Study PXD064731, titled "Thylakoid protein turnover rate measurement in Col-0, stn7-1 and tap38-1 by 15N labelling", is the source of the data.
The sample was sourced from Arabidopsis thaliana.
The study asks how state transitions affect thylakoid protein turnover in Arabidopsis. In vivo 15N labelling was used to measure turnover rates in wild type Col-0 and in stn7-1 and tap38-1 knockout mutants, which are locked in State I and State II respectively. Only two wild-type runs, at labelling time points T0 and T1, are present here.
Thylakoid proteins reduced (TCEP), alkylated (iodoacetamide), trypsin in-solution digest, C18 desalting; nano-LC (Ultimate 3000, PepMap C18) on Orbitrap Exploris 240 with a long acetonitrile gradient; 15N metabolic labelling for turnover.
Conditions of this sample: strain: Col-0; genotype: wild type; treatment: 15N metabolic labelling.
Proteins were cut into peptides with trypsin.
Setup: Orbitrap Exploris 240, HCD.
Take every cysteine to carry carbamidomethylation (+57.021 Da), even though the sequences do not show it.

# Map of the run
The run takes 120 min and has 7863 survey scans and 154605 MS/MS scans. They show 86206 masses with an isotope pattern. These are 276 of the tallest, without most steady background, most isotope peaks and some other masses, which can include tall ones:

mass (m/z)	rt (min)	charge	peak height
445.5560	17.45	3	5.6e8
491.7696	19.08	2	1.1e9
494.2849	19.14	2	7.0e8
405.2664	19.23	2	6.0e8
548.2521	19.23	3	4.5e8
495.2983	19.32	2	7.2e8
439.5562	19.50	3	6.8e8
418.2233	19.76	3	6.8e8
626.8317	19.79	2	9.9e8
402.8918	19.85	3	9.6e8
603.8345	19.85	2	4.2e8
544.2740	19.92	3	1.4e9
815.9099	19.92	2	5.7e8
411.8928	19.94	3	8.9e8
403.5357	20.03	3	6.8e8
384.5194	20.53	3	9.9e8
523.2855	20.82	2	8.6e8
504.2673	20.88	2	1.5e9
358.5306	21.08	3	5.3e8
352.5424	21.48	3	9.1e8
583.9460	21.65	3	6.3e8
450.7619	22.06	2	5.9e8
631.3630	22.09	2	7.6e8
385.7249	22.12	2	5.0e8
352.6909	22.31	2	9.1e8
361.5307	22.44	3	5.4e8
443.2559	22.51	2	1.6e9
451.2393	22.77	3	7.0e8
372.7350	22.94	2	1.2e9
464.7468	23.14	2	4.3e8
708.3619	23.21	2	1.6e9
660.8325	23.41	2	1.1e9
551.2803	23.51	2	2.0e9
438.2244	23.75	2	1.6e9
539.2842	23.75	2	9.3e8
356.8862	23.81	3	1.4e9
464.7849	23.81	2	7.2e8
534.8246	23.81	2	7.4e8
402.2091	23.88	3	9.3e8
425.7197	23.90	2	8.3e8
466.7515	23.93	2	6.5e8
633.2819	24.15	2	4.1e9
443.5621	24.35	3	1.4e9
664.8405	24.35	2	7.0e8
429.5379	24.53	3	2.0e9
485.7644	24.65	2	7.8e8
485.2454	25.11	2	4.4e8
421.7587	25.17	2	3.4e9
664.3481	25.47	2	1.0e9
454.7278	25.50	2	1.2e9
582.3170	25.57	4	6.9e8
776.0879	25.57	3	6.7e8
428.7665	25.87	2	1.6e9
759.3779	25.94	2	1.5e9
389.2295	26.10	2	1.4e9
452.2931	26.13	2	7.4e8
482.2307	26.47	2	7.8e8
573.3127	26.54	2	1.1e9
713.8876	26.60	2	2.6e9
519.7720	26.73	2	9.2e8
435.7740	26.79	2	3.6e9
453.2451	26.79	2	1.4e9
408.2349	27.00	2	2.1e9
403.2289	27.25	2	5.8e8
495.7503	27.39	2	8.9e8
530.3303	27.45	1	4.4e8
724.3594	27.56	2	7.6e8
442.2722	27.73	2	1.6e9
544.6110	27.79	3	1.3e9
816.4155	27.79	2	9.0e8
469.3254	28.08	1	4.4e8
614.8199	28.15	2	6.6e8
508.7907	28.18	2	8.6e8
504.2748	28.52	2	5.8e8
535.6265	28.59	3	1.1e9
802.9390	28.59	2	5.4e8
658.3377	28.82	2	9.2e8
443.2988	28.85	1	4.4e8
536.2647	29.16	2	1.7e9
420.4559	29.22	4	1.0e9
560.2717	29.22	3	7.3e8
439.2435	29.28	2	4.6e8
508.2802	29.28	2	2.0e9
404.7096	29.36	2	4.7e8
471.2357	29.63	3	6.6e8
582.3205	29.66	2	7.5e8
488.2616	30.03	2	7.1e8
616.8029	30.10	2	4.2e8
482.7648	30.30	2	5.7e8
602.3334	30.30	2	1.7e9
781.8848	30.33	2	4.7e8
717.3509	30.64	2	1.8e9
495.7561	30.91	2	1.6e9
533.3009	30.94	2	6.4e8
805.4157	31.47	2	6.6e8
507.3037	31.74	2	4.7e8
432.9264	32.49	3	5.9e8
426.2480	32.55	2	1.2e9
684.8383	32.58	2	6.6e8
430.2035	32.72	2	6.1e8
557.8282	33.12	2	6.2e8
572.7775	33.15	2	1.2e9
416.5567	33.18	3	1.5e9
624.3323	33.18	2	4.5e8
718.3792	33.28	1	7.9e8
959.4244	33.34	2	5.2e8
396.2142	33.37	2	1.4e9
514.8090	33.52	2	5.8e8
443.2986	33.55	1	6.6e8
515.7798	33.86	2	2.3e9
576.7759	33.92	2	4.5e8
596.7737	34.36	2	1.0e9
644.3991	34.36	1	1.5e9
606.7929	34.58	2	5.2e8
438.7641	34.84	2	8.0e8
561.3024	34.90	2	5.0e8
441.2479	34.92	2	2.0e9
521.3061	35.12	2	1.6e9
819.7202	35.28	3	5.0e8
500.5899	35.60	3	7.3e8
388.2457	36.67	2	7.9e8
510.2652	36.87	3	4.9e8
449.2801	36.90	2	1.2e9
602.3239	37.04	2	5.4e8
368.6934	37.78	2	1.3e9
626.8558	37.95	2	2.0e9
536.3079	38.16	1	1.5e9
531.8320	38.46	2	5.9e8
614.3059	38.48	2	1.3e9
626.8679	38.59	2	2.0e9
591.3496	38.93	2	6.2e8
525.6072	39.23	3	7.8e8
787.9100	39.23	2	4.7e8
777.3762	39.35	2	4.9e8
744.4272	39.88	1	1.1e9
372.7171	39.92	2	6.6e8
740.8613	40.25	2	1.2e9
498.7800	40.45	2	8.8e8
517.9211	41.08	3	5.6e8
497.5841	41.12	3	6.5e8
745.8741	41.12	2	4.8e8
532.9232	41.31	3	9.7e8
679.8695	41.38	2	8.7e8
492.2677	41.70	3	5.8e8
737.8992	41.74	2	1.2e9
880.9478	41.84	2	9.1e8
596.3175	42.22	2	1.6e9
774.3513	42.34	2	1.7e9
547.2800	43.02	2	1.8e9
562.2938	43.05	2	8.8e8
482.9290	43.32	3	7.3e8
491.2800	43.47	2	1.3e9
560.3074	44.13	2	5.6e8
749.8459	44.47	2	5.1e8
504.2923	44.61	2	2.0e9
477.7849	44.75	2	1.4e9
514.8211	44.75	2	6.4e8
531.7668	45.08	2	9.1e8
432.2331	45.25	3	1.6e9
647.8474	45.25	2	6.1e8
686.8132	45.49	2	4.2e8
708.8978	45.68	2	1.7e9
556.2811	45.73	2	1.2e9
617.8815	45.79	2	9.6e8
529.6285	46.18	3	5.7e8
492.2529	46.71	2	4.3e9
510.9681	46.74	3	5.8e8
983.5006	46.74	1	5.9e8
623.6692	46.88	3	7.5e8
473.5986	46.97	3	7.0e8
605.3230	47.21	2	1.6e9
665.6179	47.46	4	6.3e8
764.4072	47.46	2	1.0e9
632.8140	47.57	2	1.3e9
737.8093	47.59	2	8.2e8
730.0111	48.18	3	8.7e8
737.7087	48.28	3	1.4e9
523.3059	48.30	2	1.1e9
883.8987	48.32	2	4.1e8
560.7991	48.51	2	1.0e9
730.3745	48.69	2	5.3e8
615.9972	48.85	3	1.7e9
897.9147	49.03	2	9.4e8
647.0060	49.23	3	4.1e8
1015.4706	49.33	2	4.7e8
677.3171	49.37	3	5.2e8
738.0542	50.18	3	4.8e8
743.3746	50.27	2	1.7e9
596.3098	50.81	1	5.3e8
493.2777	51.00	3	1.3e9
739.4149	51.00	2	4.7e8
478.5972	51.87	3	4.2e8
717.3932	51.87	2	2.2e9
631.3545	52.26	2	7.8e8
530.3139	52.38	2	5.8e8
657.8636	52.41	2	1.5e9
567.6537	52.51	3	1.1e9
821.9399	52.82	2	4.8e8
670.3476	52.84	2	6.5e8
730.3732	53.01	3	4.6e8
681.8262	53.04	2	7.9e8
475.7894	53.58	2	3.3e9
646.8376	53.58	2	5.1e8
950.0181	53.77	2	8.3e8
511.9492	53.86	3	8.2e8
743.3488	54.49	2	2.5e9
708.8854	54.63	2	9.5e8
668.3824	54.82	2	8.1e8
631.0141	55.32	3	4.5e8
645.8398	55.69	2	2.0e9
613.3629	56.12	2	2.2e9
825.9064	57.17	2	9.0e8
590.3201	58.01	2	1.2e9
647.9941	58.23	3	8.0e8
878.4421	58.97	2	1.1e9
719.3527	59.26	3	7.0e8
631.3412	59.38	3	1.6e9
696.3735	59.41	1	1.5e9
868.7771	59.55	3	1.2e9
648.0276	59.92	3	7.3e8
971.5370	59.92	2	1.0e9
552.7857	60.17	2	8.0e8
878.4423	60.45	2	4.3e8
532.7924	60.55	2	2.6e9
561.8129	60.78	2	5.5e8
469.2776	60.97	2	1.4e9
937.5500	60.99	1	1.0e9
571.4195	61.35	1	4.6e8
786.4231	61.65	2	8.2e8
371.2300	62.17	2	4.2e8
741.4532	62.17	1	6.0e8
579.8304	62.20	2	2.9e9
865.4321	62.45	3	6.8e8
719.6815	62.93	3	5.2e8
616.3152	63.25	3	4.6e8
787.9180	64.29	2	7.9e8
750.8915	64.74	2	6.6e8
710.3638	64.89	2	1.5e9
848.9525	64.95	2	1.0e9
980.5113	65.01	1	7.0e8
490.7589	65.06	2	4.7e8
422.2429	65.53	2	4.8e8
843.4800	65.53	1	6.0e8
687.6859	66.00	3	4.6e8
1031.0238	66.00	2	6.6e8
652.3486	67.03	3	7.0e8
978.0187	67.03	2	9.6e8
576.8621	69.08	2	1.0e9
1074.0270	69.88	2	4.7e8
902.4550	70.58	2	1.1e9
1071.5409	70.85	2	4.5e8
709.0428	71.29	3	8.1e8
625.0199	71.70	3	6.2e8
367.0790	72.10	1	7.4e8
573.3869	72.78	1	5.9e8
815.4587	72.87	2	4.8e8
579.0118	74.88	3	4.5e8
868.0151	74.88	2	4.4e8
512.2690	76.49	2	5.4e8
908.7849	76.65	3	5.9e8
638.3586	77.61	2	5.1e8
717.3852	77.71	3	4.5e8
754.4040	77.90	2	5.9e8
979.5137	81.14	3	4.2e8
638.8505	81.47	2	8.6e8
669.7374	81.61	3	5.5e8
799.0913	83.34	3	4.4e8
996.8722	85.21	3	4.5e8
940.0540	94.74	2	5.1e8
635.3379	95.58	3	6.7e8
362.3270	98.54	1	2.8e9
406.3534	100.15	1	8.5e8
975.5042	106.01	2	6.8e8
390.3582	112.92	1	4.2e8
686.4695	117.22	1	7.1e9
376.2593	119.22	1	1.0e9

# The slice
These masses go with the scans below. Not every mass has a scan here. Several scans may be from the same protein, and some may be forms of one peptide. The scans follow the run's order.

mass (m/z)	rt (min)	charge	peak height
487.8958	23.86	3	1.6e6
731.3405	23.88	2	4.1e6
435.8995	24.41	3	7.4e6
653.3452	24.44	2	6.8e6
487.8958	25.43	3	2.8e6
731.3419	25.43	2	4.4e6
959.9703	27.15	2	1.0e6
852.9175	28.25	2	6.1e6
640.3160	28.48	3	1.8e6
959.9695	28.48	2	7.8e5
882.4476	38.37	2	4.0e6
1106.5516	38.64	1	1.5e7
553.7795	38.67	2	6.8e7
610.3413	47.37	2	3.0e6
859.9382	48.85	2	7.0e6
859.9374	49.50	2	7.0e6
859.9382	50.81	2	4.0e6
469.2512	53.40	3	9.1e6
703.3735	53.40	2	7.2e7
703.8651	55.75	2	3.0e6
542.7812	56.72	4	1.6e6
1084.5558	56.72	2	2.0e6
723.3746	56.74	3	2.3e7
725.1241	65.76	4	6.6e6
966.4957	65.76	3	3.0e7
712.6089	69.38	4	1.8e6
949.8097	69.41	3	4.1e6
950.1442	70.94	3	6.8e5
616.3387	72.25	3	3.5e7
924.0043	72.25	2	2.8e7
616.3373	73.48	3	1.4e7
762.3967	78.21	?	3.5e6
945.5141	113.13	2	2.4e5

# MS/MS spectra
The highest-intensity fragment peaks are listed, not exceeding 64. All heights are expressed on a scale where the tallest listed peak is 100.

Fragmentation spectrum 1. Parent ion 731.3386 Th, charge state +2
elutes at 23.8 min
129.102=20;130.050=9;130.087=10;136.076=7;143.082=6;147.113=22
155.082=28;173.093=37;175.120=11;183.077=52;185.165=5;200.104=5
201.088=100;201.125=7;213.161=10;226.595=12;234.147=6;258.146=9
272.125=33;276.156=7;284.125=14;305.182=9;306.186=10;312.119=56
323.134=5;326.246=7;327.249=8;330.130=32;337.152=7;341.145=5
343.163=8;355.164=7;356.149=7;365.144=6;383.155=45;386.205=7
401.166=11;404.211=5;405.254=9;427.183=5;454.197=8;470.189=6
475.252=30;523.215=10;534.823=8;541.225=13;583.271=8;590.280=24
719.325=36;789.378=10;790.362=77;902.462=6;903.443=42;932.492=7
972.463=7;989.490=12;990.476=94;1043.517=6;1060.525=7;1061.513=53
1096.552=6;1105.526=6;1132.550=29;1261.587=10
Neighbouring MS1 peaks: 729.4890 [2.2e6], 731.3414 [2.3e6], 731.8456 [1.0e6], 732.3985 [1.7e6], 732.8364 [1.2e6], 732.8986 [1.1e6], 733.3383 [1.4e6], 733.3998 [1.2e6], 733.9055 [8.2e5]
What each peak is: y1 +K (147.113) | y2 +Q(+0.98) (276.156) | y3 +Q (404.211) | y4 +A (475.252) | y5 +D (590.280) | y6 +E (719.325) | y7 +A (790.362) | y8 +L (903.443) | y9 +S (990.476) | y10 +A (1061.513) | y11 +A (1132.550) | y12 +E (1261.587) | b2 +EA (201.088) | b3 +E (330.130) | b4 +A (401.166) | y1-H2O (129.102) | y1-NH3 (130.087) | y2-H2O (258.146) | y3-H2O (386.205) | y9-H2O (972.463) | b2-H2O (183.077) | b3-H2O (312.119) | b4-H2O (383.155) | b5-H2O (454.197) | b6-H2O (541.225) | a2 (173.093) | int AA (143.082) | int AQ (200.104) | int SL (201.125) | int AEA (272.125) | int AEAA (343.163)
ID: EAEAASLAEDAQQ(+0.98)K (strong)
Source protein: Protein PLASTID TRANSCRIPTIONALLY ACTIVE 16, chloroplastic (PTAC16, Q9STF2)

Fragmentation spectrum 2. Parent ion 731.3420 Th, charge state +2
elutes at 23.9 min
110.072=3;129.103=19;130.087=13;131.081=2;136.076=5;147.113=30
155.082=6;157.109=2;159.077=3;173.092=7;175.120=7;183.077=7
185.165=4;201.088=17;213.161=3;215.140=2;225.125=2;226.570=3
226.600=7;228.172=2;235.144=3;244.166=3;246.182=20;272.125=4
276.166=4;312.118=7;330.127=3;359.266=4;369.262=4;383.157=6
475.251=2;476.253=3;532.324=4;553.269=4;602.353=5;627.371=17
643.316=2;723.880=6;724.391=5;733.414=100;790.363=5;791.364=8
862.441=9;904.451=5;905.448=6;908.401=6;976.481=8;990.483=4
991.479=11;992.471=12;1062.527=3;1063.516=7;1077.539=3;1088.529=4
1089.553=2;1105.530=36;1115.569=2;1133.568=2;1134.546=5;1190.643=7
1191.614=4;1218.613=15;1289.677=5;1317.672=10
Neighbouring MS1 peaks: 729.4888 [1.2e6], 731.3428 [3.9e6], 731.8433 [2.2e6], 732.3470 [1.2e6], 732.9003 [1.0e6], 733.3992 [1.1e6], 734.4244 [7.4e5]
What each peak is: y1 +K (147.113) | y4 +AQQ(+0.98) (475.251) | y7 +AED (790.363) | y9 +SL (990.483) | b2 +EA (201.088) | b3 +E (330.127) | y1-H2O (129.103) | y1-NH3 (130.087) | b2-H2O (183.077) | b3-H2O (312.118) | b4-H2O (383.157) | a2 (173.092)
ID: EAEAASLAEDAQQ(+0.98)K (weak) or EAEAASLAEDAQ(+0.98)QK (very weak)
Source protein: Protein PLASTID TRANSCRIPTIONALLY ACTIVE 16, chloroplastic (PTAC16, Q9STF2), if the peptide is right

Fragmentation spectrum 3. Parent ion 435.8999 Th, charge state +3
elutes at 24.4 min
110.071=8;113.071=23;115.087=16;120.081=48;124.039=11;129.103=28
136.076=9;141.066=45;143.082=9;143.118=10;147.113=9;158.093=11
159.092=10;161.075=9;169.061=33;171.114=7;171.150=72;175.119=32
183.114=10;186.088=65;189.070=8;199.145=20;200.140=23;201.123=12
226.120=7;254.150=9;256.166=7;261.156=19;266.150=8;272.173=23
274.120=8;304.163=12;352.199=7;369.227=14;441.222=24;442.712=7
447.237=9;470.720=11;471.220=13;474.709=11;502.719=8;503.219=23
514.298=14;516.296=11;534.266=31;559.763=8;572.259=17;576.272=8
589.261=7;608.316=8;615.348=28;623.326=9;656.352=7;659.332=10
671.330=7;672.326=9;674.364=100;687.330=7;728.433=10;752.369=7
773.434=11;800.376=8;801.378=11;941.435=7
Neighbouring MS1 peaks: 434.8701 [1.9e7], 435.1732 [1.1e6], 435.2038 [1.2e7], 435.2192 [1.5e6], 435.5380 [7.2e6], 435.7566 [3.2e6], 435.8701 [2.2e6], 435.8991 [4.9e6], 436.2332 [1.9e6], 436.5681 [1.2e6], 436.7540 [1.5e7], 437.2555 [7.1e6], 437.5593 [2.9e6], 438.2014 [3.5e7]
What each peak is: y1 +K (147.113) | y2 +N (261.156) | y3 +W (447.237) | y4 +S (534.266) | b2 +AK (200.140) | b7 (659.332) | y1-H2O (129.103) | b2-NH3 (183.114) | imm. W (159.092)
ID: AKDISSGLSWNK (strong)
Source protein: Protein PLASTID TRANSCRIPTIONALLY ACTIVE 16, chloroplastic (PTAC16, Q9STF2)
Probably co-isolated: AALTIEPR/2 at m/z 435.76, with b2 (143.082) | y1 (175.119) | b3 (256.166) | y2 (272.173) | y4 (514.298) | y5 (615.348) | y6 (728.433)

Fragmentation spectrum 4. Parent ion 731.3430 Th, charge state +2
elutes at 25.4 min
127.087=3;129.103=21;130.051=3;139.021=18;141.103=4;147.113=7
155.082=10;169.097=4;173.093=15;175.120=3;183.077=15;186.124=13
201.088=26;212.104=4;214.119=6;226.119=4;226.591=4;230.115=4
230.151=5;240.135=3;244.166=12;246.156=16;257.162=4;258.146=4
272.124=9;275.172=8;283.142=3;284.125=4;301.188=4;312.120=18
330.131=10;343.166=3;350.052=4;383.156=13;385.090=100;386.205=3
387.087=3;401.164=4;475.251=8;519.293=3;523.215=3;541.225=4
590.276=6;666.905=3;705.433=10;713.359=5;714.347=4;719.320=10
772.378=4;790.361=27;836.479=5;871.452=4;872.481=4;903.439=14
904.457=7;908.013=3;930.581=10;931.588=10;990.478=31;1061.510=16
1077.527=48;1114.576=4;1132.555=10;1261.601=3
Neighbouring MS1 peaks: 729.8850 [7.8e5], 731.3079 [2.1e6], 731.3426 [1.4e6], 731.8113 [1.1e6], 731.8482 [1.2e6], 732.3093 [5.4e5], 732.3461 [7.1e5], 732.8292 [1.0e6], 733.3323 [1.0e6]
The same precursor as scan 1, but 2 min later. A modification may sit on another residue here, which would move the fragments between the two sites. The peaks in common include scan 1's y5, y6, y7, y8, y9, y10, y11 and y12.
What each peak is: y1 +K (147.113) | y2 +Q (275.172) | y4 +AQ(+0.98) (475.251) | y5 +D (590.276) | y6 +E (719.320) | y7 +A (790.361) | y8 +L (903.439) | y9 +S (990.478) | y10 +A (1061.510) | y11 +A (1132.555) | y12 +E (1261.601) | b2 +EA (201.088) | b3 +E (330.131) | b4 +A (401.164) | y1-H2O (129.103) | y2-H2O (257.162) | y2-NH3 (258.146) | y3-H2O (386.205) | b2-H2O (183.077) | b3-H2O (312.120) | b4-H2O (383.156) | b6-H2O (541.225) | a2 (173.093) | int AAS-H2O (212.104) | int AAS (230.115) | int AEA (272.124)
ID: EAEAASLAEDAQ(+0.98)QK (strong)
Source protein: Protein PLASTID TRANSCRIPTIONALLY ACTIVE 16, chloroplastic (PTAC16, Q9STF2)

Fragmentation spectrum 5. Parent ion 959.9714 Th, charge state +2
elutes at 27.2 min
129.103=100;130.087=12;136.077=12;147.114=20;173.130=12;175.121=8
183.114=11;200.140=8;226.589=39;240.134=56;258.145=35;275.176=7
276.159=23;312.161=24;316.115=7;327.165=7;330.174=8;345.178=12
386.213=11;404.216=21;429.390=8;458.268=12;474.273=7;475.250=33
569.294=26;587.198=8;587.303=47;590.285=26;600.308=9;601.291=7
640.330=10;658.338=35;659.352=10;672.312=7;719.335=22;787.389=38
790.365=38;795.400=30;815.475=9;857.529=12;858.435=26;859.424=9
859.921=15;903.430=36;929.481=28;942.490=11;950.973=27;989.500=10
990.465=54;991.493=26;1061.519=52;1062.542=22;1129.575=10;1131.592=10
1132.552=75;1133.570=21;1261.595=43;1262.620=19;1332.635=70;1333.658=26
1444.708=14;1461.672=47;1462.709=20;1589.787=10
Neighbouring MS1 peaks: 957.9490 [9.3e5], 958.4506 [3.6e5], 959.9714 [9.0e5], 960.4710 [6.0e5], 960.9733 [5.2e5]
Compared with scan 4, the neutral mass is about 457.26 Da heavier. The peaks in common include scan 4's y5, y6, y7, y8, y9, y10, y11 and y12. Moved by the same mass: scan 4's b2 to 658.338 (b6 here), b3 to 787.389 (b7 here), b4 to 858.435 (b8 here).
What each peak is: y1 +K (147.114) | y2 +Q(+0.98) (276.159) | y3 +Q (404.216) | y4 +A (475.250) | y5 +D (590.285) | y6 +E (719.335) | y7 +A (790.365) | y8 +L (903.430) | y9 +S (990.465) | y10 +A (1061.519) | y11 +A (1132.552) | y12 +E (1261.595) | y13 +A (1332.635) | y14 +E (1461.672) | y15 +K (1589.787) | y15++ (795.400) | y16++ +E (859.921) | b3 +LSE (330.174) | b4 +K (458.268) | b5 +E (587.303) | b6 +A (658.338) | b7 +E (787.389) | b8 +A (858.435) | b9 +A (929.481) | b11 +SL (1129.575) | b14 +AED (1444.708) | y1-H2O (129.103) | y1-NH3 (130.087) | y2-H2O (258.145) | b2-H2O (183.114) | b3-H2O (312.161) | b5-H2O (569.294) | b6-H2O (640.330) | a2 (173.130) | precursor-H2O++ (950.973) | int AED (316.115) | int SEK (345.178)
ID: LSEKEAEAASLAEDAQQ(+0.98)K (moderate) or LSEKEAEAASLAEDAQ(+0.98)QK (very weak)
Source protein: Protein PLASTID TRANSCRIPTIONALLY ACTIVE 16, chloroplastic (PTAC16, Q9STF2)

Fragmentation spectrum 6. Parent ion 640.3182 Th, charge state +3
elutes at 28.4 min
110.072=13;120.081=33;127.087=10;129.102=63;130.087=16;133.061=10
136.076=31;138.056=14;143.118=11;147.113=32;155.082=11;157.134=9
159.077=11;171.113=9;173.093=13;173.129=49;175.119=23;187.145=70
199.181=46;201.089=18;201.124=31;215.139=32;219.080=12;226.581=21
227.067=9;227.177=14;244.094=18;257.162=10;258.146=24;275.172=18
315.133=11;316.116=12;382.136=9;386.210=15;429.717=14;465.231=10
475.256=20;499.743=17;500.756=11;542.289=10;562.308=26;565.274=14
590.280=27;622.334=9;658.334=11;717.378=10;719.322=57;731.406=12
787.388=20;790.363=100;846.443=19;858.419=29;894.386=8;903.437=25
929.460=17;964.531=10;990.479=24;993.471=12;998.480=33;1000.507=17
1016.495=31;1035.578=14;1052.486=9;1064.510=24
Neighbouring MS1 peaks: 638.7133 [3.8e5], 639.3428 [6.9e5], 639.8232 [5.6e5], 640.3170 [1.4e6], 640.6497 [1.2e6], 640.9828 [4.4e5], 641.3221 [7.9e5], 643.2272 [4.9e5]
Compared with scan 4, the neutral mass is about 457.26 Da heavier. Shared peaks include scan 4's y1, y2, y4, y5, y6, y7, y8 and y9. Shifted by that mass: scan 4's b2 to 658.334 (b6 here), b3 to 787.388 (b7 here), b4 to 858.419 (b8 here).
What each peak is: y1 +K (147.113) | y2 +Q (275.172) | y4 +AQ(+0.98) (475.256) | y5 +D (590.280) | y6 +E (719.322) | y7 +A (790.363) | y8 +L (903.437) | y9 +S (990.479) | b2 +LS (201.124) | b6 (658.334) | b7 +E (787.388) | b8 +A (858.419) | b8++ (429.717) | b9 +A (929.460) | b9++ (465.231) | b10 +S (1016.495) | y1-H2O (129.102) | y1-NH3 (130.087) | y2-H2O (257.162) | y2-NH3 (258.146) | b10-H2O (998.480) | b10-H2O++ (499.743) | a2 (173.129) | int AS (159.077) | int EA-CO (173.093) | int EA (201.089) | int AED (316.116)
ID: LSEKEAEAASLAEDAQ(+0.98)QK (very strong)
Source protein: Protein PLASTID TRANSCRIPTIONALLY ACTIVE 16, chloroplastic (PTAC16, Q9STF2)

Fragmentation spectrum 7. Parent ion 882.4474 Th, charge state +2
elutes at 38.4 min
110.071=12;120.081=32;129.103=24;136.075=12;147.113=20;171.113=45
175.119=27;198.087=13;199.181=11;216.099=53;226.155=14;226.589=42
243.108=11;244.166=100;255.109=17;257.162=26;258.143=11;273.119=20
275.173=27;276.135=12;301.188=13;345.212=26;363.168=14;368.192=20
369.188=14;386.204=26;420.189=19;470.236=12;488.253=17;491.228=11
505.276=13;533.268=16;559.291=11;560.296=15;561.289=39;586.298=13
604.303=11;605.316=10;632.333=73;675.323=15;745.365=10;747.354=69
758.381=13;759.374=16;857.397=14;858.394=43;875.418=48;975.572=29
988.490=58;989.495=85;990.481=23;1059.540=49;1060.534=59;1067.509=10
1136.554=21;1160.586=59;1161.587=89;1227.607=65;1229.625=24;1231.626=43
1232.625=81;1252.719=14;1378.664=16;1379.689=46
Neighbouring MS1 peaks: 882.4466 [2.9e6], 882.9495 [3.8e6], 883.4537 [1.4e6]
What each peak is: y1 +K (147.113) | y2 +P (244.166) | y3 +T (345.212) | y5 +SE (561.289) | y6 +A (632.333) | y7 +N(+0.98) (747.354) | y8 +Q (875.418) | y9 +I (988.490) | y10 +A (1059.540) | y11 +T (1160.586) | y12 +A (1231.626) | y13 +F (1378.664) | b2 +LG (171.113) | b3 +S (258.143) | b4 +Q (386.204) | b5 +F (533.268) | b6 +A (604.303) | y1-H2O (129.103) | y2-H2O (226.155) | y8-H2O (857.397) | y8-NH3 (858.394) | y14-NH3++ (745.365) | b4-H2O (368.192) | b6-H2O (586.298) | b8-H2O (758.381) | b8-NH3 (759.374) | a5 (505.276) | int SQ-H2O (198.087) | int SQ (216.099) | int GSQ-H2O (255.109) | int GSQ (273.119) | int QF (276.135) | int SQF (363.168) | int GSQF (420.189) | imm. F (120.081) | y10 isotope (1060.534)
ID: LGSQFATAIQN(+0.98)ASETPK (very strong)
Source protein: Protein PLASTID TRANSCRIPTIONALLY ACTIVE 16, chloroplastic (PTAC16, Q9STF2)

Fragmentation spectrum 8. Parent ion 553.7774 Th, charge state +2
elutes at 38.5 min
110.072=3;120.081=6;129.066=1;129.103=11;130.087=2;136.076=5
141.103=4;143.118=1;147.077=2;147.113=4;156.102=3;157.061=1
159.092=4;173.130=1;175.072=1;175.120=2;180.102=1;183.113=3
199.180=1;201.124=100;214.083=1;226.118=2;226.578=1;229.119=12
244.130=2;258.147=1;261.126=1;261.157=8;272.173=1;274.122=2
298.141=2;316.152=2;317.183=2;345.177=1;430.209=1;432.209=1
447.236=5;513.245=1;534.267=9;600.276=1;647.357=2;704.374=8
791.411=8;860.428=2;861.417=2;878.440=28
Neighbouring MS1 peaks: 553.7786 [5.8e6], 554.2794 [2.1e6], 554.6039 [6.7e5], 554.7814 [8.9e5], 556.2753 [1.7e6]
Compared with scan 3, this peptide measures about 199.14 Da lighter. Recurring here: scan 3's y1, y2, y3 and y4.
What each peak is: y1 +K (147.113) | y2 +N (261.157) | y3 +W (447.236) | y4 +S (534.267) | y5 +L (647.357) | y6 +G (704.374) | y7 +S (791.411) | y8 +S (878.440) | b2 +DI (229.119) | b3 +S (316.152) | y1-H2O (129.103) | y1-NH3 (130.087) | y2-NH3 (244.130) | y3-NH3 (430.209) | y8-H2O (860.428) | y8-NH3 (861.417) | b3-H2O (298.141) | a2 (201.124) | int SS-CO (147.077) | int SS-H2O (157.061) | int SS (175.072) | int SGL (258.147) | int SW (274.122) | int ISSG (345.177) | imm. W (159.092)
ID: DISSGLSWNK (very strong)
Source protein: Protein PLASTID TRANSCRIPTIONALLY ACTIVE 16, chloroplastic (PTAC16, Q9STF2)

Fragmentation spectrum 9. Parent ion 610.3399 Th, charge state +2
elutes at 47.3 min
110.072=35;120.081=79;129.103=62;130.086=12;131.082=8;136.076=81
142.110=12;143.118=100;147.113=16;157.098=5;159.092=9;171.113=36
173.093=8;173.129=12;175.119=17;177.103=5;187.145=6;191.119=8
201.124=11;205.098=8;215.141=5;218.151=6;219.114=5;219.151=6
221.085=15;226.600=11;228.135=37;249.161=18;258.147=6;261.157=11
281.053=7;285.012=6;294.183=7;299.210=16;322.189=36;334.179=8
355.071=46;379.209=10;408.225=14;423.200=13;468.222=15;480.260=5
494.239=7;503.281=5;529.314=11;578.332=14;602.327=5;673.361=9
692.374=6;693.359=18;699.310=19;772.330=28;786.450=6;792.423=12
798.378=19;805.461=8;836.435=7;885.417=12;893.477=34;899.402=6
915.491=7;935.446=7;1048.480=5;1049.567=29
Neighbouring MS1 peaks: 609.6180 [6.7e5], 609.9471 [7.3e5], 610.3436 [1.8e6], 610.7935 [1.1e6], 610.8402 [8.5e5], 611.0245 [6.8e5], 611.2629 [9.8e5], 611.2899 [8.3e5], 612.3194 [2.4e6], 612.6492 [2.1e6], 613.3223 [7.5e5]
What each peak is: y1 +K (147.113) | y2 +N (261.157) | y3 +F (408.225) | y5 +GL (578.332) | y6 +D (693.359) | y7 +V (792.423) | y8 +T (893.477) | y10 +GV (1049.567) | b2 +AV (171.113) | b3 +G (228.135) | y1-H2O (129.103) | y1-NH3 (130.086) | a2 (143.118) | int GVT (258.147) | imm. F (120.081)
ID: AVGVTVDGLFNK (very strong)
Source protein: Protein PLASTID TRANSCRIPTIONALLY ACTIVE 16, chloroplastic (PTAC16, Q9STF2)

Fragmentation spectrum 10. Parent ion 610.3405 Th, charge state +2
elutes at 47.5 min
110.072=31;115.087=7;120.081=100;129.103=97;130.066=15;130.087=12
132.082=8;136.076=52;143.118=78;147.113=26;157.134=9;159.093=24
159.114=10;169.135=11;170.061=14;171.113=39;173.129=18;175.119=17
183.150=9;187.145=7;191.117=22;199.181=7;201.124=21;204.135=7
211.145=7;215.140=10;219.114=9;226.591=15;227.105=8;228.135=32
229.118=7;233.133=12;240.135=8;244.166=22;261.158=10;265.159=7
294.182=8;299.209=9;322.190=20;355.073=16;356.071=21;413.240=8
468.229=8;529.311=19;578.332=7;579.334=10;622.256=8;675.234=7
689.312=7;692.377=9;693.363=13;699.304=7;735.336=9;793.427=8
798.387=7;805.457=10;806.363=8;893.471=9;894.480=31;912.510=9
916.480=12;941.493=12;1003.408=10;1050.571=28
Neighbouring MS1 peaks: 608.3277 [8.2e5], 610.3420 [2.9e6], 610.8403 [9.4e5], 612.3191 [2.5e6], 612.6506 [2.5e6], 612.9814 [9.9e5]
The same precursor as scan 9 and at about the same time. Recurring here: scan 9's b2, b3, y1, y2, y5, y6 and y8.
What each peak is: y1 +K (147.113) | y2 +N (261.158) | y5 +GLF (578.332) | y6 +D (693.363) | y8 +TV (893.471) | b2 +AV (171.113) | b3 +G (228.135) | y1-H2O (129.103) | y1-NH3 (130.087) | a2 (143.118) | imm. F (120.081)
ID: AVGVTVDGLFNK (very strong)
Source protein: Protein PLASTID TRANSCRIPTIONALLY ACTIVE 16, chloroplastic (PTAC16, Q9STF2)

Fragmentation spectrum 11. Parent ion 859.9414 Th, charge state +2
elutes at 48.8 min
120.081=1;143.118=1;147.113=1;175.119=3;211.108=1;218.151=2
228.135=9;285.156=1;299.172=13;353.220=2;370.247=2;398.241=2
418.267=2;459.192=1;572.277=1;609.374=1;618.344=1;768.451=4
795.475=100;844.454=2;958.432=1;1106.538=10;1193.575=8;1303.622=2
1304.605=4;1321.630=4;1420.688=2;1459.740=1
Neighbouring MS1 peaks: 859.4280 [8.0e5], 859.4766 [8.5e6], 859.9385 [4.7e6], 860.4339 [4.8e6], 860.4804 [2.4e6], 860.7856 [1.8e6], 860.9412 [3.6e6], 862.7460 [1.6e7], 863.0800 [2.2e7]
What each peak is: y1 +K (147.113) | y2 +A (218.151) | y4 +SI (418.267) | y6 +AE (618.344) | y10 (1106.538) | y11 +S (1193.575) | y12 +Q (1321.630) | y13 +V (1420.688) | b2 +LN (228.135) | b3 +A (299.172) | b4 +V (398.241) | y12-H2O (1303.622) | y12-NH3 (1304.605) | b2-NH3 (211.108) | a4 (370.247) | int NAV (285.156) | imm. F (120.081)
ID: LNAVQSPFQ(+0.98)DAESIAK (strong)
Source protein: Protein PLASTID TRANSCRIPTIONALLY ACTIVE 16, chloroplastic (PTAC16, Q9STF2)

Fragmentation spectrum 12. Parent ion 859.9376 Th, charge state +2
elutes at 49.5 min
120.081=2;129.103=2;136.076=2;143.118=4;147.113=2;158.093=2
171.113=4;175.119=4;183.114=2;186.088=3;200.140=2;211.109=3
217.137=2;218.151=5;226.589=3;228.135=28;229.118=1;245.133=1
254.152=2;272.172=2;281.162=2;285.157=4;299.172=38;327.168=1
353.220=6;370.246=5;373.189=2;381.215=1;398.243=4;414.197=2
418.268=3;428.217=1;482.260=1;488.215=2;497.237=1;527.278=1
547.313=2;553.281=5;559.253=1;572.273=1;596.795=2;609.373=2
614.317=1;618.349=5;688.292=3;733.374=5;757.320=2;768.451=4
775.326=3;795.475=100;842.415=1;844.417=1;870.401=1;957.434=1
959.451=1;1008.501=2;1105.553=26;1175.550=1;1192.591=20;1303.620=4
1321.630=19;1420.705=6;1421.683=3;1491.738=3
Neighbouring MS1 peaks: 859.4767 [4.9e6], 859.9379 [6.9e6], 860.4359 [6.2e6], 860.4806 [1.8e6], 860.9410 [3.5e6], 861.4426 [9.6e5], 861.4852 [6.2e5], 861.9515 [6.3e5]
Same precursor as scan 11. A modification may sit on another residue here, which would move the fragments between the two sites. Recurring here: that scan's b3, b4, y1, y2, y4, y6, y12 and y13.
What each peak is: y1 +K (147.113) | y2 +A (218.151) | y4 +SI (418.268) | y5 +E (547.313) | y6 +A (618.349) | y7 +D (733.374) | y9 +FQ (1008.501) | y10 +P (1105.553) | y10++ (553.281) | y11 +S (1192.591) | y11++ (596.795) | y12 +Q(+0.98) (1321.630) | y13 +V (1420.705) | y14 +A (1491.738) | b2 +LN (228.135) | b3 +A (299.172) | b4 +V (398.243) | b6 +Q(+0.98)S (614.317) | y1-H2O (129.103) | y12-H2O (1303.620) | b2-NH3 (211.109) | b3-H2O (281.162) | b4-NH3 (381.215) | a2 (200.140) | a4 (370.246) | int AV-CO (143.118) | int NA-CO (158.093) | int AV (171.113) | int NA (186.088) | int VQ(+0.98) (229.118) | int NAV (285.157) | int PFQ (373.189) | int NAVQ(+0.98) (414.197) | int PFQD (488.215) | int PFQDA (559.253) | int PFQDAE (688.292) | imm. F (120.081)
ID: LNAVQ(+0.98)SPFQDAESIAK (very strong)
Source protein: Protein PLASTID TRANSCRIPTIONALLY ACTIVE 16, chloroplastic (PTAC16, Q9STF2)

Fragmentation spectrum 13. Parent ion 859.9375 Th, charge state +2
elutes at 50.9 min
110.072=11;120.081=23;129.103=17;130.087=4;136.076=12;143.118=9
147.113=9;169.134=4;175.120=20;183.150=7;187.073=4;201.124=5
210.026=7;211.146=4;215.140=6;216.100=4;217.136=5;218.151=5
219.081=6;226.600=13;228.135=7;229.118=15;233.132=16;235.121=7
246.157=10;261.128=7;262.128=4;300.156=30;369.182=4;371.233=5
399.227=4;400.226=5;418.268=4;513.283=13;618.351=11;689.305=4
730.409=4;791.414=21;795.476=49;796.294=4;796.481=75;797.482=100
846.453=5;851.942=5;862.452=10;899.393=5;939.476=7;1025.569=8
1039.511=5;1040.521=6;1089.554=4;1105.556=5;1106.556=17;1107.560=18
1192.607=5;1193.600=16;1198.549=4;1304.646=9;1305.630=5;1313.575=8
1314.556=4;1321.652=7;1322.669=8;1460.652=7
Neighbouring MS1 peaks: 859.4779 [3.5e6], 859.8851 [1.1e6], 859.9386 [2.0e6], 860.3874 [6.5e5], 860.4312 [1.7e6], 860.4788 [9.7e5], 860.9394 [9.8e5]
Same precursor as scan 12. A modification may sit on another residue here, which would move the fragments between the two sites. Recurring here: scan 12's y1, y2, y4, y6, y10 and y11.
What each peak is: y1 +K (147.113) | y2 +A (218.151) | y4 +SI (418.268) | y6 +AE (618.351) | y10 (1105.556) | y11 +S (1192.607) | b2 +LN(+0.98) (229.118) | b3 +A (300.156) | b4 +V (399.227) | y1-H2O (129.103) | y1-NH3 (130.087) | a2 (201.124) | a4 (371.233) | imm. F (120.081)
ID: LN(+0.98)AVQSPFQDAESIAK (very strong)
Source protein: Protein PLASTID TRANSCRIPTIONALLY ACTIVE 16, chloroplastic (PTAC16, Q9STF2)

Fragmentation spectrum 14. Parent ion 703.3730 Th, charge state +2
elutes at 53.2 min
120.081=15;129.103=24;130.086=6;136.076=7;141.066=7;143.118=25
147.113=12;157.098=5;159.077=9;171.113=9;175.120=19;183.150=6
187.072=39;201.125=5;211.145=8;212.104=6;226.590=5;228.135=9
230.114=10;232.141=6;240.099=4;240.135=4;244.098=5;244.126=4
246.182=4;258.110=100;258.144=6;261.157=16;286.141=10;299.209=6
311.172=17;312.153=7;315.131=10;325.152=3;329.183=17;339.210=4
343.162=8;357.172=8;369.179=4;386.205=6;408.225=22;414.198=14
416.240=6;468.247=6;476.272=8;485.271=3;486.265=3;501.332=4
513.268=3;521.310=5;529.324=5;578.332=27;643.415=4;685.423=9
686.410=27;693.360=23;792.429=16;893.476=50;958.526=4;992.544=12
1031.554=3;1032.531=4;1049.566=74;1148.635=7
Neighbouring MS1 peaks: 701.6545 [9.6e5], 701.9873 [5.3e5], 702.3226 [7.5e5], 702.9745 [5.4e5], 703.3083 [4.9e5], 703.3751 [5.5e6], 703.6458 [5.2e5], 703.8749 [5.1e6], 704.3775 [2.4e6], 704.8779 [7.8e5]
Compared with scan 10, the neutral mass is about 186.07 Da heavier. Recurring here: scan 10's y1, y2, y5, y6 and y8. Shifted by that mass: scan 10's b3 to 414.198 (b5 here).
What each peak is: y1 +K (147.113) | y2 +N (261.157) | y3 +F (408.225) | y4 +L (521.310) | y5 +G (578.332) | y6 +D (693.360) | y7 +V (792.429) | y8 +T (893.476) | y9 +V (992.544) | y10 +G (1049.566) | y11 +V (1148.635) | b2 +AD (187.072) | b3 +A (258.110) | b5 +VG (414.198) | b6 +V (513.268) | y1-H2O (129.103) | y1-NH3 (130.086) | y10-H2O (1031.554) | y10-NH3 (1032.531) | b3-H2O (240.099) | a2 (159.077) | a3 (230.114) | a5 (386.205) | a6 (485.271) | int AV-CO (143.118) | int VG (157.098) | int AV (171.113) | int VT (201.125) | int AVG (228.135) | int GVT-H2O (240.135) | int GVT (258.144) | int DAV (286.141) | int DAVG (343.162) | imm. F (120.081)
ID: ADAVGVTVDGLFNK (very strong)
Source protein: Protein PLASTID TRANSCRIPTIONALLY ACTIVE 16, chloroplastic (PTAC16, Q9STF2)

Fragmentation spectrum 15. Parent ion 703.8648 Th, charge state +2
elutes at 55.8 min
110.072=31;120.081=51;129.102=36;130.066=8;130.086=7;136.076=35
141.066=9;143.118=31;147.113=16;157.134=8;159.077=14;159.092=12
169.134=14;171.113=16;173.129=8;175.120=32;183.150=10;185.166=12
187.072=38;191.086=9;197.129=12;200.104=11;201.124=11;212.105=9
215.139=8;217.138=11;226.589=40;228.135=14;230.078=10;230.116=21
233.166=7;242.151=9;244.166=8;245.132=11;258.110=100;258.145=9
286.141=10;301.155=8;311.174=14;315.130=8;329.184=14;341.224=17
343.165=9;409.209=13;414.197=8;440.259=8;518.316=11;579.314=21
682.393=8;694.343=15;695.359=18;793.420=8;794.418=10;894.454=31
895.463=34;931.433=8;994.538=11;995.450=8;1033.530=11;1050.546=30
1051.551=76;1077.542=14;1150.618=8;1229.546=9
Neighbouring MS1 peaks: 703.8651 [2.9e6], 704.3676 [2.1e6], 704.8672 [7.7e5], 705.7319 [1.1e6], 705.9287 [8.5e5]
Relative to scan 14, the neutral mass is about 0.98 Da heavier. The peaks in common include that scan's b2, b3, b5 and y1. Shifted by that mass: scan 14's y3 to 409.209, y5 to 579.314, y6 to 694.343, y7 to 793.420, y8 to 894.454.
What each peak is: y1 +K (147.113) | y3 +FN(+0.98) (409.209) | y5 +GL (579.314) | y6 +D (694.343) | y7 +V (793.420) | y8 +T (894.454) | y10 +GV (1050.546) | b2 +AD (187.072) | b3 +A (258.110) | b5 +VG (414.197) | y1-H2O (129.102) | y1-NH3 (130.086) | y10-NH3 (1033.530) | a2 (159.077) | a3 (230.116) | precursor-NH3++ (695.359) | int AVG (228.135) | int GVT (258.145) | int DAV (286.141) | int DAVG (343.165) | imm. F (120.081) | y8 isotope (895.463)
ID: ADAVGVTVDGLFN(+0.98)K (very strong)
Source protein: Protein PLASTID TRANSCRIPTIONALLY ACTIVE 16, chloroplastic (PTAC16, Q9STF2)

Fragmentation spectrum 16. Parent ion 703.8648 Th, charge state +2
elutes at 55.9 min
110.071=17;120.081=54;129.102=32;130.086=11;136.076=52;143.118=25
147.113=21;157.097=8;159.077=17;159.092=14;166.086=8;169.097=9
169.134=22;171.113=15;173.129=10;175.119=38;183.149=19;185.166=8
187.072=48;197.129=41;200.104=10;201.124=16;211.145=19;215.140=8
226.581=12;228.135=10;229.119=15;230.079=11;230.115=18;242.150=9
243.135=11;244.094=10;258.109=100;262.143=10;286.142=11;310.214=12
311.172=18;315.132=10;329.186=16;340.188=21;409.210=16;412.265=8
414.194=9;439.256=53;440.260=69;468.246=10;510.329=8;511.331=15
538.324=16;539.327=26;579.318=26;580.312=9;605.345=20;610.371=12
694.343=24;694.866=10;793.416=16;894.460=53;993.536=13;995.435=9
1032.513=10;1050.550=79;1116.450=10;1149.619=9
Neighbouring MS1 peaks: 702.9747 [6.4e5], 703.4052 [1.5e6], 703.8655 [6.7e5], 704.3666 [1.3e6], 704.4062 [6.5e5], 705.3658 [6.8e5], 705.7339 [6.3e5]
The same precursor as scan 15 and at about the same time. Recurring here: scan 15's b5, y1, y3, y5, y6, y7, y8 and y10.
What each peak is: y1 +K (147.113) | y2 +N(+0.98) (262.143) | y3 +F (409.210) | y5 +GL (579.318) | y6 +D (694.343) | y7 +V (793.416) | y8 +T (894.460) | y9 +V (993.536) | y10 +G (1050.550) | y11 +V (1149.619) | b2 +AD (187.072) | b3 +A (258.109) | b5 +VG (414.194) | y1-H2O (129.102) | y1-NH3 (130.086) | a2 (159.077) | a3 (230.115) | precursor-H2O++ (694.866) | int AVG (228.135) | int DAV (286.142) | imm. F (120.081)
ID: ADAVGVTVDGLFN(+0.98)K (very strong)
Source protein: Protein PLASTID TRANSCRIPTIONALLY ACTIVE 16, chloroplastic (PTAC16, Q9STF2)

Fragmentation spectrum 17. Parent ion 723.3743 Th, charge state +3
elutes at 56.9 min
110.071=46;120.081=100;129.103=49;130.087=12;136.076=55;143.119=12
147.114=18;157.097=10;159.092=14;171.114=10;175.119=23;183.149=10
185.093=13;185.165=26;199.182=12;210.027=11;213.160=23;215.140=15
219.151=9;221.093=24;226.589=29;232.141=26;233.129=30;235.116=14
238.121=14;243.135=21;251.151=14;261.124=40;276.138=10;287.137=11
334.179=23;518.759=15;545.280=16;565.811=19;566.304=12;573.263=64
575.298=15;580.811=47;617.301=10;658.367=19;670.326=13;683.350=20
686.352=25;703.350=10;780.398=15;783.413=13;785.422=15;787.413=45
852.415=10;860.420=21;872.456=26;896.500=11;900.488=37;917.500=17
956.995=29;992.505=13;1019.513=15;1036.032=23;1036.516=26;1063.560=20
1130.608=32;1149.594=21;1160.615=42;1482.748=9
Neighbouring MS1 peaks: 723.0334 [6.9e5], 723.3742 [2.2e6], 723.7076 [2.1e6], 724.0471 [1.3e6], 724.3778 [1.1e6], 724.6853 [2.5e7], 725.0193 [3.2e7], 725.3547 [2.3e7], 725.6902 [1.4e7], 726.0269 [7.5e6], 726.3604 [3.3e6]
What each peak is: y1 +R (175.119) | y2 +G (232.141) | y5 +PED (573.263) | y5++ (287.137) | y6 +I (686.352) | y7 +V (785.422) | y8 +S (872.456) | y9 +F (1019.513) | y17++ (956.995) | y18++ +A (992.505) | y19++ +S (1036.032) | b2 +PS (185.093) | b10 (1036.516) | b10++ (518.759) | b11 +L (1149.594) | b11++ (575.298) | b14 +FSV (1482.748) | b3-H2O (238.121) | b11-H2O++ (566.304) | b13-H2O++ (683.350) | a2 (157.097) | int FSV (334.179) | imm. F (120.081)
ID: PSAPSRPVDELFSVIPEDGR (very strong)
Source protein: Protein PLASTID TRANSCRIPTIONALLY ACTIVE 16, chloroplastic (PTAC16, Q9STF2)

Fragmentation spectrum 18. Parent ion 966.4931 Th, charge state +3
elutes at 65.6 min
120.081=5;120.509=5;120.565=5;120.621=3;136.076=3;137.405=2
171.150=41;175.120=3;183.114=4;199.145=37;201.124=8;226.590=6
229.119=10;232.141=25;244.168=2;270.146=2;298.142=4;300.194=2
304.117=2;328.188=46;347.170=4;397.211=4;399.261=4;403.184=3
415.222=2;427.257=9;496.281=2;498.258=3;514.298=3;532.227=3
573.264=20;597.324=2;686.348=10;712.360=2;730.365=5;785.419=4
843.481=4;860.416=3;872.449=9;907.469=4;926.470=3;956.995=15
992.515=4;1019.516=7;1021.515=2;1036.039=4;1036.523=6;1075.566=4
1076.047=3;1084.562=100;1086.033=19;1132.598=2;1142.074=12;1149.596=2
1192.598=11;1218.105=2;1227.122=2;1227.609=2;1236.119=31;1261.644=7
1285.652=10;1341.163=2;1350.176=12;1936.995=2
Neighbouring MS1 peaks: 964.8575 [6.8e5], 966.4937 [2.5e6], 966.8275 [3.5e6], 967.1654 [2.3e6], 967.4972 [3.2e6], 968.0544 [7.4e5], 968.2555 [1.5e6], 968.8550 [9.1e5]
Relative to scan 17, the neutral mass is about 729.36 Da heavier. Shared peaks include scan 17's y5, y6, y7, y8, y9, y17++, y18++ and y19++.
What each peak is: y1 +R (175.120) | y2 +G (232.141) | y3 +D (347.170) | y5 +PE (573.264) | y6 +I (686.348) | y7 +V (785.419) | y8 +S (872.449) | y9 +F (1019.516) | y10 +L (1132.598) | y11 +E (1261.644) | y17++ (956.995) | y18++ +A (992.515) | y19++ +S (1036.039) | y20++ +P (1084.562) | y21++ +D (1142.074) | y22++ +T (1192.598) | y23++ +S (1236.119) | y24++ +V (1285.652) | y25++ +E (1350.176) | b2 +VV (199.145) | b3 +E (328.188) | b4 +V (427.257) | b7 +STD (730.365) | y20-H2O++ (1075.566) | y20-NH3++ (1076.047) | y23-H2O++ (1227.122) | y23-NH3++ (1227.609) | y25-H2O++ (1341.163) | b5-H2O (496.281) | b6-H2O (597.324) | b7-H2O (712.360) | a2 (171.150) | a3 (300.194) | a4 (399.261) | int VE-CO (201.124) | int VE (229.119) | int STD (304.117) | int VSTD (403.184) | int VEVS (415.222) | imm. F (120.081)
ID: VVEVSTDPSAPSRPVDELFSVIPEDGR (very strong)
Source protein: Protein PLASTID TRANSCRIPTIONALLY ACTIVE 16, chloroplastic (PTAC16, Q9STF2)

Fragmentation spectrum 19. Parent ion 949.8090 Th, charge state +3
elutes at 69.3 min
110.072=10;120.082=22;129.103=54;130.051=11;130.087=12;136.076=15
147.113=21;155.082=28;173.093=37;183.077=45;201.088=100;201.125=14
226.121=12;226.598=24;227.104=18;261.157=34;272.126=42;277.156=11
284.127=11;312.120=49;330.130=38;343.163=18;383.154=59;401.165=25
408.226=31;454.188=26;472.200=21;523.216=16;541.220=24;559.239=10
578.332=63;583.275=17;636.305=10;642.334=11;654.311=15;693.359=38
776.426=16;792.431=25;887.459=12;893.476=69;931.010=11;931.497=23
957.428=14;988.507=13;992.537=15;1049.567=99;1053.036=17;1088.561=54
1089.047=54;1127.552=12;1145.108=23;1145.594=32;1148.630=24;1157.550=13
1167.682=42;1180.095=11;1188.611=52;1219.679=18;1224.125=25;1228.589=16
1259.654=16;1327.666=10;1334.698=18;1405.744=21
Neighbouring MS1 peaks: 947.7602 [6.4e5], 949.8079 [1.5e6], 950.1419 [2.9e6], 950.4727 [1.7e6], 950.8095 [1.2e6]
Compared with scan 14, the neutral mass is about 1441.67 Da heavier. The peaks in common include scan 14's y3, y5, y6, y7, y8, y9, y10 and y11.
What each peak is: y1 +K (147.113) | y2 +N (261.157) | y3 +F (408.226) | y5 +GL (578.332) | y6 +D (693.359) | y7 +V (792.431) | y8 +T (893.476) | y9 +V (992.537) | y10 +G (1049.567) | y11 +V (1148.630) | y12 +A (1219.679) | y13 +D (1334.698) | y14 +A (1405.744) | y18++ (931.010) | y19++ +D (988.507) | y20++ +E (1053.036) | y21++ +A (1088.561) | y22++ +L (1145.108) | y23++ +S (1188.611) | y24++ +A (1224.125) | y25++ +A (1259.654) | b2 +EA (201.088) | b3 +E (330.130) | b4 +A (401.165) | b5 +A (472.200) | b6 +S (559.239) | y1-H2O (129.103) | y1-NH3 (130.087) | y23-NH3++ (1180.095) | b2-H2O (183.077) | b3-H2O (312.120) | b4-H2O (383.154) | b5-H2O (454.188) | b6-H2O (541.220) | b7-H2O (654.311) | a2 (173.093) | int SL (201.125) | int AEA (272.126) | int AEAA (343.163) | imm. F (120.082)
ID: EAEAASLAEDAQQKADAVGVTVDGLFNK (very strong)
Source protein: Protein PLASTID TRANSCRIPTIONALLY ACTIVE 16, chloroplastic (PTAC16, Q9STF2)

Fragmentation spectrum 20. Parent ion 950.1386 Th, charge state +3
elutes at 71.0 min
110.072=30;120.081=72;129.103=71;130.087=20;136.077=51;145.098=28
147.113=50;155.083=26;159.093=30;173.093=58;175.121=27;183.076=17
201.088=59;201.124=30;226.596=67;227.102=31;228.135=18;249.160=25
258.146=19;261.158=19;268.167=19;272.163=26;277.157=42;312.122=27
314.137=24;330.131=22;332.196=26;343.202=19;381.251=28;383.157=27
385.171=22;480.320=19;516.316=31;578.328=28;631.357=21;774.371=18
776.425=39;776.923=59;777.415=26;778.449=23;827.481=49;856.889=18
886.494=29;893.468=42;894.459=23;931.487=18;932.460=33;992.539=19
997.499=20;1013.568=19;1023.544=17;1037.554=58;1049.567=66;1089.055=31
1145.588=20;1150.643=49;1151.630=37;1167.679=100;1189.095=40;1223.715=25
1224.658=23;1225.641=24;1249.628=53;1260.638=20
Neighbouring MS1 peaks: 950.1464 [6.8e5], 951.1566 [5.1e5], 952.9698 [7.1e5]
What each peak is: y1 +K (147.113) | y2 +N (261.158) | y5 +GLF (578.328) | y8 +TVD (893.468) | y9 +V (992.539) | y10 +G (1049.567) | y18++ (931.487) | y21++ +AED (1089.055) | y22++ +L (1145.588) | y23++ +S (1189.095) | b2 +EA (201.088) | b3 +E (330.131) | y1-H2O (129.103) | y1-NH3 (130.087) | b2-H2O (183.076) | b3-H2O (312.122) | b4-H2O (383.157) | a2 (173.093) | int AVG (228.135) | int GVT (258.146) | int ASL (272.163) | int AASL (343.202) | imm. F (120.081)
ID: EAEAASLAEDAQQ(+0.98)KADAVGVTVDGLFNK (weak) or EAEAASLAEDAQ(+0.98)QKADAVGVTVDGLFNK (weak)
Source protein: Protein PLASTID TRANSCRIPTIONALLY ACTIVE 16, chloroplastic (PTAC16, Q9STF2)

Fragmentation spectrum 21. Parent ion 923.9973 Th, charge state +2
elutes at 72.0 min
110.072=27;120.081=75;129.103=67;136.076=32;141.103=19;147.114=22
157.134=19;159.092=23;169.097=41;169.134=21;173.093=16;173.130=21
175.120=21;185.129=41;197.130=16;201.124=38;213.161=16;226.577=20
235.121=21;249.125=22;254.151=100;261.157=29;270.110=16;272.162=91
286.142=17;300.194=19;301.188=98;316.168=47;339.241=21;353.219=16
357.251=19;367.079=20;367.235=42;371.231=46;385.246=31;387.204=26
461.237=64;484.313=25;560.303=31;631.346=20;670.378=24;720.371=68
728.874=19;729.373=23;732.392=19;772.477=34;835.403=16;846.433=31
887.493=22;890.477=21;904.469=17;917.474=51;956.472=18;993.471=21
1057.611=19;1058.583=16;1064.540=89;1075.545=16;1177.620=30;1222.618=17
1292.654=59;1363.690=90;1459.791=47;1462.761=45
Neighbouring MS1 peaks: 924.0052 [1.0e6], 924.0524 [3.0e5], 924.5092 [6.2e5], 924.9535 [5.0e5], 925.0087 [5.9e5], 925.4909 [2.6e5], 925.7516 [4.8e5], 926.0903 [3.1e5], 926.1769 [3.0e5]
What each peak is: y1 +K (147.114) | y2 +N (261.157) | y4 +AE (461.237) | y5 +V (560.303) | y6 +A (631.346) | y7 +T (732.392) | y8 +N (846.433) | y9 +A (917.474) | y10 +F (1064.540) | y11 +I (1177.620) | y12 +D (1292.654) | y13 +A (1363.690) | y14 +V (1462.761) | b2 +IA (185.129) | b3 +S (272.162) | b4 +L (385.246) | b5 +V (484.313) | b7 +AD (670.378) | y1-H2O (129.103) | b3-H2O (254.151) | b4-H2O (367.235) | a2 (157.134) | a4 (357.251) | int TA (173.093) | int SL-CO (173.130) | int SL (201.124) | int LV (213.161) | int VAD (286.142) | int SLV (300.194) | int ASLV (371.231) | imm. F (120.081)
ID: IASLVADIFANTAVAENK (very strong)
Source protein: Protein PLASTID TRANSCRIPTIONALLY ACTIVE 16, chloroplastic (PTAC16, Q9STF2)

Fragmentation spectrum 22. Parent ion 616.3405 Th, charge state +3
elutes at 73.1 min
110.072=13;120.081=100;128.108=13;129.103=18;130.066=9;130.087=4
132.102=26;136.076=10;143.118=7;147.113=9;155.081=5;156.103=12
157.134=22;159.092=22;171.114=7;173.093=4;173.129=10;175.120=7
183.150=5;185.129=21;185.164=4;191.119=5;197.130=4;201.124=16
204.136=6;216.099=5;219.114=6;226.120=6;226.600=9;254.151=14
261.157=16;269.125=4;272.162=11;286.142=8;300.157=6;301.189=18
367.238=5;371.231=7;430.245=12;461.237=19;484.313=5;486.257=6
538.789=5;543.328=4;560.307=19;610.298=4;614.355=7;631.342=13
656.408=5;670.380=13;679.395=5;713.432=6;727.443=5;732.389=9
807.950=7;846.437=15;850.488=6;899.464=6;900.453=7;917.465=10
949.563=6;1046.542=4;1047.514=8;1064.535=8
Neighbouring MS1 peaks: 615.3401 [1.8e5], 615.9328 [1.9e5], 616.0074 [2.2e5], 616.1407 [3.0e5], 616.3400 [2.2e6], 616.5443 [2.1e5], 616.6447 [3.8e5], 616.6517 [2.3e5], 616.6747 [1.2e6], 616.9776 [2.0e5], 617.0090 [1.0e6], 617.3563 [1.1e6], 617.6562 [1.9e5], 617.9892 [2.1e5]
The same neutral mass as scan 21, at another charge. The peaks in common include scan 21's y2, y4, y5, y6, y7, y8, y9 and y10.
What each peak is: y1 +K (147.113) | y2 +N (261.157) | y4 +AE (461.237) | y5 +V (560.307) | y6 +A (631.342) | y7 +T (732.389) | y8 +N (846.437) | y9 +A (917.465) | y10 +F (1064.535) | b2 +IA (185.129) | b3 +S (272.162) | b5 +LV (484.313) | b7 +AD (670.380) | y1-H2O (129.103) | y1-NH3 (130.087) | y9-H2O (899.464) | y9-NH3 (900.453) | y10-H2O (1046.542) | y10-NH3 (1047.514) | b3-H2O (254.151) | b4-H2O (367.238) | a2 (157.134) | int VA-CO (143.118) | int TA-H2O (155.081) | int VA (171.114) | int TA (173.093) | int SL-CO (173.129) | int FA-CO (191.119) | int SL (201.124) | int NT (216.099) | int FA (219.114) | int VAD (286.142) | int ADI (300.157) | int ASLV (371.231) | imm. F (120.081)
ID: IASLVADIFANTAVAENK (very strong)
Source protein: Protein PLASTID TRANSCRIPTIONALLY ACTIVE 16, chloroplastic (PTAC16, Q9STF2)

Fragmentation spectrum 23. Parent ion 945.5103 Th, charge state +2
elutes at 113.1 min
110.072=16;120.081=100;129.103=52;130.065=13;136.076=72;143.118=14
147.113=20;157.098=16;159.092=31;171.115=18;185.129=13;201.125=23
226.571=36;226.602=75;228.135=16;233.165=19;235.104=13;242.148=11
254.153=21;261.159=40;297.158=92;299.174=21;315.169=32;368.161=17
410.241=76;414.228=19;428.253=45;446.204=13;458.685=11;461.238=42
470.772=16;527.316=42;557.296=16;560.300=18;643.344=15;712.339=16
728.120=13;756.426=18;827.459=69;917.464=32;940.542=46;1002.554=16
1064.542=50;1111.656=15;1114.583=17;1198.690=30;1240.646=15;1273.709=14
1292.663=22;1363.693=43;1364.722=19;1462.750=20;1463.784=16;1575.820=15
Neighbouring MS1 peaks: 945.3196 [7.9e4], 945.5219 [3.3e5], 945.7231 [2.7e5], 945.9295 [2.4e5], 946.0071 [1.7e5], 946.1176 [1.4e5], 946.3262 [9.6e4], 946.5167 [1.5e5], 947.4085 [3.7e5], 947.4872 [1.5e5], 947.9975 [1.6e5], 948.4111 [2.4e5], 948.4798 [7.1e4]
Compared with scan 22, the neutral mass is about 43.01 Da heavier. The peaks in common include that scan's y1, y2, y4, y5, y9 and y10. Shifted by that mass: that scan's b2 to 228.135, b3 to 315.169, b5 to 527.316.
What each peak is: y1 +K (147.113) | y2 +N (261.159) | y4 +AE (461.238) | y5 +V (560.300) | y9 (917.464) | y10 +F (1064.542) | y12 +DI (1292.663) | y13 +A (1363.693) | y14 +V (1462.750) | y15 +L (1575.820) | b1 +(+43.01)-I (157.098) | b2 +A (228.135) | b3 +S (315.169) | b4 +L (428.253) | b5 +V (527.316) | b3-H2O (297.158) | b4-H2O (410.241) | a1 (129.103) | int VA-CO (143.118) | int VA (171.115) | int SL (201.125) | imm. F (120.081)
ID: (+43.01)-IASLVADIFANTAVAENK (strong)
Source protein: Protein PLASTID TRANSCRIPTIONALLY ACTIVE 16, chloroplastic (PTAC16, Q9STF2)

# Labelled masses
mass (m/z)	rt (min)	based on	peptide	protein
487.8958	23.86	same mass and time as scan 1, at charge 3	EAEAASLAEDAQQ(+0.98)K	PTAC16
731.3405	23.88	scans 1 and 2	EAEAASLAEDAQQ(+0.98)K	PTAC16
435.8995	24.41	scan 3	AKDISSGLSWNK	PTAC16
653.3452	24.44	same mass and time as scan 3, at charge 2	AKDISSGLSWNK	PTAC16
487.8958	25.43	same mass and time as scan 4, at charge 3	EAEAASLAEDAQ(+0.98)QK	PTAC16
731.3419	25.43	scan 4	EAEAASLAEDAQ(+0.98)QK	PTAC16
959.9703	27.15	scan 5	LSEKEAEAASLAEDAQQ(+0.98)K (site uncertain)	PTAC16
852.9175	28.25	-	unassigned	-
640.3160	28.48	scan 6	LSEKEAEAASLAEDAQ(+0.98)QK	PTAC16
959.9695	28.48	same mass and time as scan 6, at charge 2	LSEKEAEAASLAEDAQ(+0.98)QK	PTAC16
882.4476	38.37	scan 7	LGSQFATAIQN(+0.98)ASETPK	PTAC16
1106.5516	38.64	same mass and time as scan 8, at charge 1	DISSGLSWNK	PTAC16
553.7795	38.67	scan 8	DISSGLSWNK	PTAC16
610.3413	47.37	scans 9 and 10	AVGVTVDGLFNK	PTAC16
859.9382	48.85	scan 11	LNAVQSPFQ(+0.98)DAESIAK	PTAC16
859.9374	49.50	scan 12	LNAVQ(+0.98)SPFQDAESIAK	PTAC16
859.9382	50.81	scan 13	LN(+0.98)AVQSPFQDAESIAK	PTAC16
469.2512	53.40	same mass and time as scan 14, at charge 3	ADAVGVTVDGLFNK	PTAC16
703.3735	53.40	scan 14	ADAVGVTVDGLFNK	PTAC16
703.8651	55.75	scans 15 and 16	ADAVGVTVDGLFN(+0.98)K	PTAC16
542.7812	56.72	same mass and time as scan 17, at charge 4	PSAPSRPVDELFSVIPEDGR	PTAC16
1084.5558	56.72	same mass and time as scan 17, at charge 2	PSAPSRPVDELFSVIPEDGR	PTAC16
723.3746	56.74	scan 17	PSAPSRPVDELFSVIPEDGR	PTAC16
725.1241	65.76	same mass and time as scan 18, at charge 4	VVEVSTDPSAPSRPVDELFSVIPEDGR	PTAC16
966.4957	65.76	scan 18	VVEVSTDPSAPSRPVDELFSVIPEDGR	PTAC16
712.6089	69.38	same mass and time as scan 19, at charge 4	EAEAASLAEDAQQKADAVGVTVDGLFNK	PTAC16
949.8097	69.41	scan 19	EAEAASLAEDAQQKADAVGVTVDGLFNK	PTAC16
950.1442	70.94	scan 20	EAEAASLAEDAQQ(+0.98)KADAVGVTVDGLFNK (site uncertain)	PTAC16
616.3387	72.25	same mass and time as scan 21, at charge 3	IASLVADIFANTAVAENK	PTAC16
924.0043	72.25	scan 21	IASLVADIFANTAVAENK	PTAC16
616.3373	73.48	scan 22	IASLVADIFANTAVAENK	PTAC16
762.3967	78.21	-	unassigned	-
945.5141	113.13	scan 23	(+43.01)-IASLVADIFANTAVAENK	PTAC16

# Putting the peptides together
- Scans 1, 3, 4, 5, 6, 7, 8, 9, 10, 11, 12, 13, 14, 15, 16, 17, 18, 19, 20, 21, 22 and 23: 12 peptides of Protein PLASTID TRANSCRIPTIONALLY ACTIVE 16, chloroplastic (PTAC16, Q9STF2). These scans cover residues 149-164, 301-345 and 386-446 of its 510 residues. Scan 2 may belong here too.